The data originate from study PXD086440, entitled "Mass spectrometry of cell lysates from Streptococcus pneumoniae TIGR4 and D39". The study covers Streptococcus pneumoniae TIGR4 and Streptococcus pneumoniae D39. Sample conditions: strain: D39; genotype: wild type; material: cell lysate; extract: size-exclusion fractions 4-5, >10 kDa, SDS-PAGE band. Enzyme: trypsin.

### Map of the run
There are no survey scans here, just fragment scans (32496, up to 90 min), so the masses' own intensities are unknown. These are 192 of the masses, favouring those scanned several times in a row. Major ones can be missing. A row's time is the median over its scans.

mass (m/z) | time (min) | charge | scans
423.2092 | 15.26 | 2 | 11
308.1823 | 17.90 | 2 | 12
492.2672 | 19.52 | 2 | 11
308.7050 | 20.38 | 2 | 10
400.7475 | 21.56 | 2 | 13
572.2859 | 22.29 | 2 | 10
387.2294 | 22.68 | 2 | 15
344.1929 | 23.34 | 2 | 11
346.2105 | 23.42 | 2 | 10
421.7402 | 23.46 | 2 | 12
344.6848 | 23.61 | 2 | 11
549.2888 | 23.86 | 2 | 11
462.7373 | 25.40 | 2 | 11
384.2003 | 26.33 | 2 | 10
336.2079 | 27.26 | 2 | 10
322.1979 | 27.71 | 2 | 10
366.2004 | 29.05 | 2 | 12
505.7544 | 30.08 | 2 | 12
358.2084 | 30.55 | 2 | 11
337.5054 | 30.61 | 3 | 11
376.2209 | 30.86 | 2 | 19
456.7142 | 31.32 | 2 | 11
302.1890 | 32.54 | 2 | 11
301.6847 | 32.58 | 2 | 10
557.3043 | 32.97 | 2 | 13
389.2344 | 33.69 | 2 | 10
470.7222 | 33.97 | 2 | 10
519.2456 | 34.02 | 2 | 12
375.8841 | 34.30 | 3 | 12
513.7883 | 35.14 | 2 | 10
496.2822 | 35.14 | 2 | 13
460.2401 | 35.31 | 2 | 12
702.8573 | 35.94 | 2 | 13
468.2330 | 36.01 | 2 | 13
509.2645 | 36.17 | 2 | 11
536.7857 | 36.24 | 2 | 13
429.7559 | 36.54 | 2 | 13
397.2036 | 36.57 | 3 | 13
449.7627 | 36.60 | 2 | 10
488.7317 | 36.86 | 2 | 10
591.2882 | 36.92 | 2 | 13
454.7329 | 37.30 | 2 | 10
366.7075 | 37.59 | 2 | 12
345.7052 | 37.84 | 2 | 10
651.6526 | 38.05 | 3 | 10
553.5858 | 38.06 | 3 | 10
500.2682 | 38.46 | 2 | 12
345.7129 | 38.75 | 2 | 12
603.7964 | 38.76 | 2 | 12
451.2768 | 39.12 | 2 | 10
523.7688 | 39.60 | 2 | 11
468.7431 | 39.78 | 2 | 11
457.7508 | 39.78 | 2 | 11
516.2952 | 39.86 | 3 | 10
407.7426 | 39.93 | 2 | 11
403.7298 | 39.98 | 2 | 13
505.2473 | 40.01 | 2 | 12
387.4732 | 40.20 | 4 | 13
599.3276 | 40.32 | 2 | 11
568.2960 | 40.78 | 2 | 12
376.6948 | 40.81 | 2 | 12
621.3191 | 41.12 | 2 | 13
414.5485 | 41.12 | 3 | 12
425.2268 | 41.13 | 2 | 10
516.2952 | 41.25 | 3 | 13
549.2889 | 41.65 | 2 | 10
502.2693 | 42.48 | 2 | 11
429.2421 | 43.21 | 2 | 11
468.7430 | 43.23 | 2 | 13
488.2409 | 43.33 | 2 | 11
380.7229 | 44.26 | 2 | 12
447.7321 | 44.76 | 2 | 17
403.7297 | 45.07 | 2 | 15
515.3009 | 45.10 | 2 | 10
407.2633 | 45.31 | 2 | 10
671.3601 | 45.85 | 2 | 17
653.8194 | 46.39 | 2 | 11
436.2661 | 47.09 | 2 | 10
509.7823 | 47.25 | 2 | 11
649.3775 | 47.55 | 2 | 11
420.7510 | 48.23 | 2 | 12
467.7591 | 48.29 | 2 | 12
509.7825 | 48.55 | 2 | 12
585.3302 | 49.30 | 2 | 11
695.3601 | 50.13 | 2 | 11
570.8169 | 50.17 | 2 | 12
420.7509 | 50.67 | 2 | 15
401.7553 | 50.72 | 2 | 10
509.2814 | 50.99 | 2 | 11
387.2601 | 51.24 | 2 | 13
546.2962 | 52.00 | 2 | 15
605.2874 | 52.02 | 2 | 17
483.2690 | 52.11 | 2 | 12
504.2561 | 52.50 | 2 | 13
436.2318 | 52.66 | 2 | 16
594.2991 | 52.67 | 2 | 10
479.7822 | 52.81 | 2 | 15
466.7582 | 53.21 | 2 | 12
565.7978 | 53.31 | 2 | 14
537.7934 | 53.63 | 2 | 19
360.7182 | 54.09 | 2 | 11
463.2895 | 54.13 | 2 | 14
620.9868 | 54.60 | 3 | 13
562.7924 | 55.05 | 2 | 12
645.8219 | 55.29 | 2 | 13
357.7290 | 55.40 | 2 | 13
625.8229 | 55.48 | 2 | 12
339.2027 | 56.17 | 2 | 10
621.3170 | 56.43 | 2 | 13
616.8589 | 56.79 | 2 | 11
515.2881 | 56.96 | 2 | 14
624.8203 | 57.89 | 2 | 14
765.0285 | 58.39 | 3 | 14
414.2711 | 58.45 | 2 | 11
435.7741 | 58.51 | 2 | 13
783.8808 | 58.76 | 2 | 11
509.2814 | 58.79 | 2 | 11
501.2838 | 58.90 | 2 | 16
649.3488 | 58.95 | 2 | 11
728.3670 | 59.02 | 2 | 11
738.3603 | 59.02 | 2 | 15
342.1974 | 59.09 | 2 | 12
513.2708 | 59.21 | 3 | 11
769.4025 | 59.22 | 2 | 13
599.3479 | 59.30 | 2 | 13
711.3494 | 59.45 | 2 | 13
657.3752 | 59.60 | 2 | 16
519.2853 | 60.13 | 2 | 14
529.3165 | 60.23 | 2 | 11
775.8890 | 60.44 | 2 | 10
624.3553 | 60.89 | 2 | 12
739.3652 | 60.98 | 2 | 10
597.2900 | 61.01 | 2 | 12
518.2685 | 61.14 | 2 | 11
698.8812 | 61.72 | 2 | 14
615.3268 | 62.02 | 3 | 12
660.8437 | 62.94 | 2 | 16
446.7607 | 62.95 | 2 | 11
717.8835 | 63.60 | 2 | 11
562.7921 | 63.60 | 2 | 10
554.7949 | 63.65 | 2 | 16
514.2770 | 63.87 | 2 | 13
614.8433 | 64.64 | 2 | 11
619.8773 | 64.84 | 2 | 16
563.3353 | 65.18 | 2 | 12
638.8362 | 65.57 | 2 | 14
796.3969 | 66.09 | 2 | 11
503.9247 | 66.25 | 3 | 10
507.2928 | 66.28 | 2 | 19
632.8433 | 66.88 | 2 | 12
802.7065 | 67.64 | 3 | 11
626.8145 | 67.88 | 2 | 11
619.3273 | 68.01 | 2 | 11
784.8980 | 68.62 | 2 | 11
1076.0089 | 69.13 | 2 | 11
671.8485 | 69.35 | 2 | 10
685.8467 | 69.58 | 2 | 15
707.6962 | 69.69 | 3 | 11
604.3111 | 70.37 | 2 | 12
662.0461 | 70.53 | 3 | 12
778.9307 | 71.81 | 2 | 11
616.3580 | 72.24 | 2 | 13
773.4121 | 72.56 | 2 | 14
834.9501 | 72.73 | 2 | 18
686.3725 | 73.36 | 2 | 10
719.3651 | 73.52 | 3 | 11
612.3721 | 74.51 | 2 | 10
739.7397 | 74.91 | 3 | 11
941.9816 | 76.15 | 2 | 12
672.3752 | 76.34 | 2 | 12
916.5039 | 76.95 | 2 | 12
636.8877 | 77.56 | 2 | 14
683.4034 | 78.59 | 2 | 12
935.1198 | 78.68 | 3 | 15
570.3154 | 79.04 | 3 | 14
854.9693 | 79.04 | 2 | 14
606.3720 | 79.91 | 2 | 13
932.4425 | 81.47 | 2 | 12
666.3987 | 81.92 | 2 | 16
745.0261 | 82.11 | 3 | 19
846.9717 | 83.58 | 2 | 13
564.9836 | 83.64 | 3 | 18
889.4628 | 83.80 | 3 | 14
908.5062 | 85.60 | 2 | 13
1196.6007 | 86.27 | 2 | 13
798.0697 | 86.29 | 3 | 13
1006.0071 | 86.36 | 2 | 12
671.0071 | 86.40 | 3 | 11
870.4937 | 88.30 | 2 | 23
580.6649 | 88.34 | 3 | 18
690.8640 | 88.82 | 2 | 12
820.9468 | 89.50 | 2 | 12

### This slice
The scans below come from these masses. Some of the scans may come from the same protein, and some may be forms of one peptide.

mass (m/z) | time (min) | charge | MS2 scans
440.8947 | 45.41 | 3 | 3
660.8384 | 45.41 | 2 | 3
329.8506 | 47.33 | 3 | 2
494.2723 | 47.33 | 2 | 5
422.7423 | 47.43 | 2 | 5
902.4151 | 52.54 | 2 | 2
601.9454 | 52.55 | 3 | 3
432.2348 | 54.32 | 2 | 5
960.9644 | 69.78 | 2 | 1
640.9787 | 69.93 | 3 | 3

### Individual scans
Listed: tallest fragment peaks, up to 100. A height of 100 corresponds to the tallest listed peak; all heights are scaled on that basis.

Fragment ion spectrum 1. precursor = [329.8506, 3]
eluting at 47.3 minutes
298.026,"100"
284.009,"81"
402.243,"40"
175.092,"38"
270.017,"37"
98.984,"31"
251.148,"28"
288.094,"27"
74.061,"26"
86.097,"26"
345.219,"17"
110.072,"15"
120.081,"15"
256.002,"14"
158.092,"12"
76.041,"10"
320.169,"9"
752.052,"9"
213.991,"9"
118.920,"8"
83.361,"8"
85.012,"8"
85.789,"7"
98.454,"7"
Fragment assignments:
ion	m/z
y_3+	345.219
y_4+	402.243
b_2+	251.148
y_1-NH3+	158.092
b_3-H2O+	320.169
Imm-T	74.061
Imm-L/I	86.097
Imm-H	110.072
Imm-F	120.081
Assignment: LHSFTGGLR
Confidence: highly likely
Protein: Dipeptidase PepV (pepV, A0A0H2ZMN4)

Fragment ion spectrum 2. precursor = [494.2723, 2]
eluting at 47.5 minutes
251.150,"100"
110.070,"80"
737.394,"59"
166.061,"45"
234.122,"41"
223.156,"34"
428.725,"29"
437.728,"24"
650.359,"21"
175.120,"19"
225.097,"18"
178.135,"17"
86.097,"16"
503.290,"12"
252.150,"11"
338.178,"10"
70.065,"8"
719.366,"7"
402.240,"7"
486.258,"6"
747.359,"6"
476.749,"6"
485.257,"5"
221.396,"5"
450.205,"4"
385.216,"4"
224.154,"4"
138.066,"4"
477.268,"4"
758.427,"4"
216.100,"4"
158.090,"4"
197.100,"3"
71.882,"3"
Fragment assignments:
ion	m/z
y_1+	175.120
y_4+	402.240
y_5+	503.290
y_5++	252.150
y_6+	650.359
y_7+	737.394
y_8++	437.728
b_2+	251.150
b_3+	338.178
b_4+	485.257
y_1-NH3+	158.090
y_4-NH3+	385.216
y_5-NH3+	486.258
y_8-H2O++	428.725
b_4-H2O++	234.122
a_2+	223.156
HS internal	225.097
Imm-L/I	86.097
Imm-H	110.070
Assignment: LHSFTGGLR
Confidence: almost certain
Protein: Dipeptidase PepV (pepV, A0A0H2ZMN4)

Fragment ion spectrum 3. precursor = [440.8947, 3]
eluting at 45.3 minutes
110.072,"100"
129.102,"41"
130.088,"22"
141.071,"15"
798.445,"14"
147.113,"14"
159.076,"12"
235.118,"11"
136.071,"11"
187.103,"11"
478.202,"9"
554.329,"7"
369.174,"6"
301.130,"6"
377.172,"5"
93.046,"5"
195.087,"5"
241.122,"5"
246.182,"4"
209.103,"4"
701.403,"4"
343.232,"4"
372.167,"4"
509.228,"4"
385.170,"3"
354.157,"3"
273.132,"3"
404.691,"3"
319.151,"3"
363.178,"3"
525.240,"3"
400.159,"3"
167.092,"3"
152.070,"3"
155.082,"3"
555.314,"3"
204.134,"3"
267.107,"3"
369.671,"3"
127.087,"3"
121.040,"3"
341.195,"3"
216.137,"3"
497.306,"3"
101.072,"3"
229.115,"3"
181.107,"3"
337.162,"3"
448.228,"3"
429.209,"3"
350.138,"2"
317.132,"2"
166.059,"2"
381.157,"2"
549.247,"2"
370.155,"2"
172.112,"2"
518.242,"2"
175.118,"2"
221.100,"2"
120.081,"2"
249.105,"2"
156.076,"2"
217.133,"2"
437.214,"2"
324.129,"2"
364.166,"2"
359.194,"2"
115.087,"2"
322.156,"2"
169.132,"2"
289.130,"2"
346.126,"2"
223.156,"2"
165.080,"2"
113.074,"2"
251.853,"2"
Fragment assignments:
ion	m/z
y_1+	147.113
y_2+	246.182
y_3+	343.232
y_5+	497.306
y_6+	554.329
y_7+	701.403
y_8+	798.445
y_1-H2O+	129.102
y_1-NH3+	130.088
a_2+	159.076
GP-CO internal	127.087
GP internal	155.082
HP internal	235.118
AQH internal	337.162
QHP internal	363.178
Imm-Q	101.072
Imm-H	110.072
Imm-F	120.081
Assignment: ADAQHPFGPGPVK
Confidence: almost certain
Protein: Dipeptidase PepV (pepV, A0A0H2ZMN4)

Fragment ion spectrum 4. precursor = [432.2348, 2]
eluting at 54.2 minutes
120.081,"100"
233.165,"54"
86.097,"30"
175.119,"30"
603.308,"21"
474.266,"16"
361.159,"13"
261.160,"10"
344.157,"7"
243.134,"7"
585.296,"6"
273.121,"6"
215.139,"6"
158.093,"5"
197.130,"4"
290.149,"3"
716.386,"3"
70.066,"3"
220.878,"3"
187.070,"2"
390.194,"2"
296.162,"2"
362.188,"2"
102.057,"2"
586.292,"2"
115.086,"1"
Fragment assignments:
ion	m/z
y_1+	175.119
y_2+	290.149
y_4+	474.266
y_5+	603.308
y_6+	716.386
b_2+	261.160
y_1-NH3+	158.093
y_2-NH3+	273.121
y_3-NH3+	344.157
y_5-H2O+	585.296
a_2+	233.165
AD internal	187.070
LE-CO internal	215.139
LE internal	243.134
Imm-L/I	86.097
Imm-E	102.057
Imm-F	120.081
Assignment: FLEIADR
Confidence: almost certain
Protein: Dipeptidase PepV (pepV, A0A0H2ZMN4)

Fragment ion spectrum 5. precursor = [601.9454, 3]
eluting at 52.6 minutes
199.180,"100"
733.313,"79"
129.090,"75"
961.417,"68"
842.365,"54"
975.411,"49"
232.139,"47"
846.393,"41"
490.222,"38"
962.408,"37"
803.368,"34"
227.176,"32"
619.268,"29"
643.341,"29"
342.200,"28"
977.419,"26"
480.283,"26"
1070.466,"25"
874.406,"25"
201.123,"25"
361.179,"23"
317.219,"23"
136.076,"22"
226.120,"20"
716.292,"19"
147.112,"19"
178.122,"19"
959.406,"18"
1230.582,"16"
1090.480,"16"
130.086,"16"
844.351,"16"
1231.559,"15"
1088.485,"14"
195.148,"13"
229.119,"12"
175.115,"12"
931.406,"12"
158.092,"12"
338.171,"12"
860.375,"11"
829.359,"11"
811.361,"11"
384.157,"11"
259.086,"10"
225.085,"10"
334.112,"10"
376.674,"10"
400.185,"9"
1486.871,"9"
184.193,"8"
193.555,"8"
Fragment assignments:
ion	m/z
y_1+	147.112
y_3+	317.219
y_4+	480.283
y_5+	643.341
y_6+	803.368
y_7+	874.406
y_11+	1230.582
b_9+	829.359
y_1-NH3+	130.086
b_9-H2O+	811.361
Imm-Y	136.076
Assignment: GASDDKGPTTAC[Carbamidomethyl]YYGLK
Confidence: almost certain
Protein: Dipeptidase PepV (pepV, A0A0H2ZMN4)

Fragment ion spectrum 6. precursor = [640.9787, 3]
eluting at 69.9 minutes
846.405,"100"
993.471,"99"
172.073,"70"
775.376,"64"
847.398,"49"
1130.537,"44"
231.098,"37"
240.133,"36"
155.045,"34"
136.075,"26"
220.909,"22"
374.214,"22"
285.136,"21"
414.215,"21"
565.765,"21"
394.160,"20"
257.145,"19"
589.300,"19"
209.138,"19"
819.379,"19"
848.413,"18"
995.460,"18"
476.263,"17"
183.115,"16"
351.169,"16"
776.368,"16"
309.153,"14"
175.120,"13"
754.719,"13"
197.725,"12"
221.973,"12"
Fragment assignments:
ion	m/z
y_1+	175.120
y_4+	374.214
y_6+	589.300
y_8+	775.376
y_9+	846.405
y_10+	993.471
y_11+	1130.537
y_11++	565.765
b_2+	172.073
y_7-NH3++	351.169
b_2-NH3+	155.045
TE internal	231.098
HF internal	285.136
TEY internal	394.160
YLH internal	414.215
Imm-Y	136.075
Assignment: GNITEYLHFAGENTGAAR
Confidence: highly likely
Protein: Dipeptidase PepV (pepV, A0A0H2ZMN4)

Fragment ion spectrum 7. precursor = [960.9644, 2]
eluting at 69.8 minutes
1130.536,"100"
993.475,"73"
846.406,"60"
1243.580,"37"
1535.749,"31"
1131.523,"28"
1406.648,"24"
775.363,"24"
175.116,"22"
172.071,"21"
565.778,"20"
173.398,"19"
Same neutral mass as scan 6, in a different charge state and at about the same time. Shared peaks include scan 6's b_2+, y_1+, y_8+, y_9+, y_10+, y_11+ and y_11++.
Fragment assignments:
ion	m/z
y_1+	175.116
y_8+	775.363
y_9+	846.406
y_10+	993.475
y_11+	1130.536
y_11++	565.778
y_14+	1535.749
b_2+	172.071
Assignment: GNITEYLHFAGENTGAAR
Confidence: highly likely
Protein: Dipeptidase PepV (pepV, A0A0H2ZMN4)

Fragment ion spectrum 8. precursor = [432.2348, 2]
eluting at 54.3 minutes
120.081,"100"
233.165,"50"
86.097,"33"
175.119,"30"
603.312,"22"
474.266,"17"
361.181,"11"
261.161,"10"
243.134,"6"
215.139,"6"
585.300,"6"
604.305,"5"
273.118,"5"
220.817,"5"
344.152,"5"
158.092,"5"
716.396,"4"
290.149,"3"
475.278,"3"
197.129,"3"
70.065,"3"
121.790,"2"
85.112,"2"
Same precursor as scan 4 and at about the same time. The peaks in common include scan 4's b_2+, y_1+, y_2+, y_4+, y_5+ and y_6+.
Fragment assignments:
ion	m/z
y_1+	175.119
y_2+	290.149
y_3+	361.181
y_4+	474.266
y_5+	603.312
y_6+	716.396
b_2+	261.161
y_1-NH3+	158.092
y_2-NH3+	273.118
y_3-NH3+	344.152
y_5-H2O+	585.300
a_2+	233.165
LE-CO internal	215.139
LE internal	243.134
Imm-L/I	86.097
Imm-F	120.081
Assignment: FLEIADR
Confidence: almost certain
Protein: Dipeptidase PepV (pepV, A0A0H2ZMN4)

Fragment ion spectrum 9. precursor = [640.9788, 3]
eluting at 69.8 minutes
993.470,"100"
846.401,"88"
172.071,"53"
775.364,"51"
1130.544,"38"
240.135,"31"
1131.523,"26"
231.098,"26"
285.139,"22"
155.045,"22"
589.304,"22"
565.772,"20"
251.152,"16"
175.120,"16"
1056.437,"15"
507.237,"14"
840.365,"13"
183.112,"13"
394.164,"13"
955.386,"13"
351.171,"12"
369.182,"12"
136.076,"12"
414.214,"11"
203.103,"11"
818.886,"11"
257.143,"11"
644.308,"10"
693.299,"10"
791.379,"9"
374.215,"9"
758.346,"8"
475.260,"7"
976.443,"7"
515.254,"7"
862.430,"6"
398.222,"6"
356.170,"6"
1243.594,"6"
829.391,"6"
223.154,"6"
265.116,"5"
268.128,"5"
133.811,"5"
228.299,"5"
Same precursor as scan 6 and at about the same time. Recurring here: scan 6's y_1+, y_4+, y_6+, y_8+, y_9+, y_10+, y_11+ and y_11++.
Fragment assignments:
ion	m/z
y_1+	175.120
y_4+	374.215
y_5+	475.260
y_6+	589.304
y_8+	775.364
y_9+	846.401
y_10+	993.470
y_11+	1130.544
y_11++	565.772
y_12+	1243.594
y_15++	818.886
b_2+	172.071
b_5+	515.254
b_7+	791.379
y_7-NH3++	351.171
y_8-NH3+	758.346
y_9-NH3+	829.391
y_10-NH3+	976.443
b_2-NH3+	155.045
b_3-NH3+	268.128
b_4-NH3+	369.182
TE-CO internal	203.103
TE internal	231.098
HFA internal	356.170
YLH internal	414.214
Imm-Y	136.076
Assignment: GNITEYLHFAGENTGAAR
Confidence: almost certain
Protein: Dipeptidase PepV (pepV, A0A0H2ZMN4)

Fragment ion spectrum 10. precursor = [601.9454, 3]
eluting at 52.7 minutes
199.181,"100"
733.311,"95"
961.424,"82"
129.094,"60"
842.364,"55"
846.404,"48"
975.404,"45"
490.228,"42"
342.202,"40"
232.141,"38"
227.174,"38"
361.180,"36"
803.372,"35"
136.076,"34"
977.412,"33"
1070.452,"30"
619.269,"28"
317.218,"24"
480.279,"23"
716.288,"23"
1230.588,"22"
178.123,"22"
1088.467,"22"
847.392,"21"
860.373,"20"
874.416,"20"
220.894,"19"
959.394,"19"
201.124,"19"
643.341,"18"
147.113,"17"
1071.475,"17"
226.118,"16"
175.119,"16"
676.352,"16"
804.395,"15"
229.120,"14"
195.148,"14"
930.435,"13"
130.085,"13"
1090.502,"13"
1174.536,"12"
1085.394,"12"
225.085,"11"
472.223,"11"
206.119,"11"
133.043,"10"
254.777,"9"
The same precursor as scan 5 and at about the same time. Recurring here: scan 5's y_1+, y_3+, y_4+, y_5+, y_6+, y_7+ and y_11+.
Fragment assignments:
ion	m/z
y_1+	147.113
y_3+	317.218
y_4+	480.279
y_5+	643.341
y_6+	803.372
y_7+	874.416
y_11+	1230.588
b_10+	930.435
y_1-NH3+	130.085
Imm-C(cam)	133.043
Imm-Y	136.076
Assignment: GASDDKGPTTAC[Carbamidomethyl]YYGLK
Confidence: highly likely
Protein: Dipeptidase PepV (pepV, A0A0H2ZMN4)

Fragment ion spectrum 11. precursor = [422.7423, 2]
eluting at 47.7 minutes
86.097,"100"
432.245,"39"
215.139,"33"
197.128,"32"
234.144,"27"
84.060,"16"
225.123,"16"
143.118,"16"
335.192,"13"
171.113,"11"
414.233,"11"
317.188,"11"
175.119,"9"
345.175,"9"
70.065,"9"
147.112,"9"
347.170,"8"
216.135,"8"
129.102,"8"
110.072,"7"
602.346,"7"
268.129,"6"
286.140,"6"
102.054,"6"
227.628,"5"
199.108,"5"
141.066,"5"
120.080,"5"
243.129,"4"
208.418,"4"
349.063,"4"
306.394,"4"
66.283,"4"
Fragment assignments:
ion	m/z
y_1+	147.112
y_2+	234.144
y_3+	335.192
y_4+	432.245
y_6+	602.346
b_2+	243.129
y_1-H2O+	129.102
y_2-H2O+	216.135
y_3-H2O+	317.188
b_2-H2O+	225.123
a_1+	102.054
a_2+	215.139
parent-NH3++	414.233
LG-CO internal	143.118
LG internal	171.113
PT internal	199.108
PTS-H2O internal	268.129
PTS internal	286.140
Imm-P	70.065
Imm-L/I	86.097
Assignment: ELGLPTSK
Confidence: almost certain
Protein: Dipeptidase PepV (pepV, A0A0H2ZMN4)

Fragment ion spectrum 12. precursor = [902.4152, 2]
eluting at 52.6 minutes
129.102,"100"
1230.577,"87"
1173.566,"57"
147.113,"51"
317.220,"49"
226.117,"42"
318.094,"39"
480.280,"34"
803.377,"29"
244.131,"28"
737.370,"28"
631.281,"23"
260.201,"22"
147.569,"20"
The same neutral mass as scan 5, in a different charge state and at about the same time. The peaks in common include that scan's y_1+, y_3+, y_4+, y_6+ and y_11+.
Fragment assignments:
ion	m/z
y_1+	147.113
y_2+	260.201
y_3+	317.220
y_4+	480.280
y_6+	803.377
y_10+	1173.566
y_11+	1230.577
y_13++	737.370
b_7+	631.281
y_1-H2O+	129.102
DK internal	244.131
SDD internal	318.094
Assignment: GASDDKGPTTAC[Carbamidomethyl]YYGLK
Confidence: almost certain
Protein: Dipeptidase PepV (pepV, A0A0H2ZMN4)

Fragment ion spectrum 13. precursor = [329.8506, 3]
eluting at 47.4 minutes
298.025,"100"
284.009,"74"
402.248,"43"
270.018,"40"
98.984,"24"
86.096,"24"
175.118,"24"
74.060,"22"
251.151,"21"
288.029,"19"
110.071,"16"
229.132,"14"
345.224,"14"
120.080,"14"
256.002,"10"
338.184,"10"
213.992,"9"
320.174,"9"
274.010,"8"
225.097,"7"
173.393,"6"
The same precursor as scan 1 and at about the same time. Recurring here: that scan's b_2+, y_3+ and y_4+.
Fragment assignments:
ion	m/z
y_1+	175.118
y_3+	345.224
y_4+	402.248
b_2+	251.151
b_3+	338.184
b_3-H2O+	320.174
Imm-T	74.060
Imm-L/I	86.096
Imm-H	110.071
Imm-F	120.080
Assignment: LHSFTGGLR
Confidence: almost certain
Protein: Dipeptidase PepV (pepV, A0A0H2ZMN4)

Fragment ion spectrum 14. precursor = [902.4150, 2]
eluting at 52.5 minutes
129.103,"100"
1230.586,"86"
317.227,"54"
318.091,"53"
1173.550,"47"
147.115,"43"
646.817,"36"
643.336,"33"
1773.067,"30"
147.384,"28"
The same precursor as scan 12 and at about the same time. Recurring here: that scan's y_1+, y_10+ and y_11+.
Fragment assignments:
ion	m/z
y_1+	147.115
y_5+	643.336
y_10+	1173.550
y_11+	1230.586
y_1-H2O+	129.103
SDD internal	318.091
Assignment: GASDDKGPTTAC[Carbamidomethyl]YYGLK
Confidence: highly likely
Protein: Dipeptidase PepV (pepV, A0A0H2ZMN4)

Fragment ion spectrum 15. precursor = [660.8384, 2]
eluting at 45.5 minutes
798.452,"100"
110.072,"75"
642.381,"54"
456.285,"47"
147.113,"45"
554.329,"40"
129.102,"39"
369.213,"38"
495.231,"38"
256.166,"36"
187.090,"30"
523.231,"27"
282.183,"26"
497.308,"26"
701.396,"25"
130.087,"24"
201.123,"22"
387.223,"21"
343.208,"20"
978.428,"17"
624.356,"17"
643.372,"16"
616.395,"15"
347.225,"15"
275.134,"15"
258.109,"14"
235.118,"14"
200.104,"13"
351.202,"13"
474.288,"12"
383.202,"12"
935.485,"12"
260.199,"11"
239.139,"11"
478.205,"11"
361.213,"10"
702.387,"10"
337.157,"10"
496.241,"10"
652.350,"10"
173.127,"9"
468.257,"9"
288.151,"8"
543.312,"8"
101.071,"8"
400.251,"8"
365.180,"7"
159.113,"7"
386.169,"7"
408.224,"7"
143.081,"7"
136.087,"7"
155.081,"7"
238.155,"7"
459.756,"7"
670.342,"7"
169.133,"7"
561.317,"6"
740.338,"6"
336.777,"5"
Same neutral mass as scan 3, in a different charge state and at about the same time. Recurring here: that scan's y_1+, y_5+, y_6+, y_7+ and y_8+.
Fragment assignments:
ion	m/z
y_1+	147.113
y_4+	400.251
y_5+	497.308
y_6+	554.329
y_7+	701.396
y_7++	351.202
y_8+	798.452
y_9++	468.257
b_3+	258.109
b_4+	386.169
b_5+	523.231
b_10+	978.428
y_1-H2O+	129.102
y_1-NH3+	130.087
a_5+	495.231
Imm-Q	101.071
Imm-H	110.072
Assignment: ADAQHPFGPGPVK
Confidence: almost certain
Protein: Dipeptidase PepV (pepV, A0A0H2ZMN4)

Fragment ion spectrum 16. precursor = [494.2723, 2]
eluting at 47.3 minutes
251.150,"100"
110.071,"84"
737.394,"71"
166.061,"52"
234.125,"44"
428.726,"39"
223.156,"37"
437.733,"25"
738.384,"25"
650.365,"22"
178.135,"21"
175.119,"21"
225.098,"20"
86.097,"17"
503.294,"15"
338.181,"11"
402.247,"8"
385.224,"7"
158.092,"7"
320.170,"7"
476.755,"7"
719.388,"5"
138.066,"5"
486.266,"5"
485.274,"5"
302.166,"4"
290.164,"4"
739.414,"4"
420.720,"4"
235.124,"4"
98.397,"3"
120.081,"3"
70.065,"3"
Same precursor as scan 2 and at about the same time. Recurring here: scan 2's b_2+, b_3+, y_1+, y_4+, y_5+, y_6+, y_7+ and y_8++.
Fragment assignments:
ion	m/z
y_1+	175.119
y_4+	402.247
y_5+	503.294
y_6+	650.365
y_7+	737.394
y_8++	437.733
b_2+	251.150
b_3+	338.181
y_1-NH3+	158.092
y_4-NH3+	385.224
y_5-NH3+	486.266
y_7-H2O+	719.388
y_8-H2O++	428.726
b_3-H2O+	320.170
b_4-H2O++	234.125
a_2+	223.156
parent-H2O++	485.274
HS internal	225.098
Imm-L/I	86.097
Imm-H	110.071
Imm-F	120.081
Assignment: LHSFTGGLR
Confidence: almost certain
Protein: Dipeptidase PepV (pepV, A0A0H2ZMN4)

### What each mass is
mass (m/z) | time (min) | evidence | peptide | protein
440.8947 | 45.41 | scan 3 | ADAQHPFGPGPVK | pepV
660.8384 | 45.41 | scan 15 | ADAQHPFGPGPVK | pepV
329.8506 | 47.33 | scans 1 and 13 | LHSFTGGLR | pepV
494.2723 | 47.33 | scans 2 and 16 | LHSFTGGLR | pepV
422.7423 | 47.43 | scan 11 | ELGLPTSK | pepV
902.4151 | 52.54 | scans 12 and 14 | GASDDKGPTTAC[Carbamidomethyl]YYGLK | pepV
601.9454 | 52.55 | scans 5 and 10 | GASDDKGPTTAC[Carbamidomethyl]YYGLK | pepV
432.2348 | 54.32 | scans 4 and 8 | FLEIADR | pepV
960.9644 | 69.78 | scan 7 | GNITEYLHFAGENTGAAR | pepV
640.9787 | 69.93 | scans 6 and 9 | GNITEYLHFAGENTGAAR | pepV

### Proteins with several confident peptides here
- Scans 1, 2, 3, 4, 5, 6, 7, 8, 9, 10, 11, 12, 13, 14, 15 and 16: 6 peptides of Dipeptidase PepV (pepV, A0A0H2ZMN4). These scans cover residues 36-48, 53-59, 116-132, 136-143 and 190-216 of its 466 residues.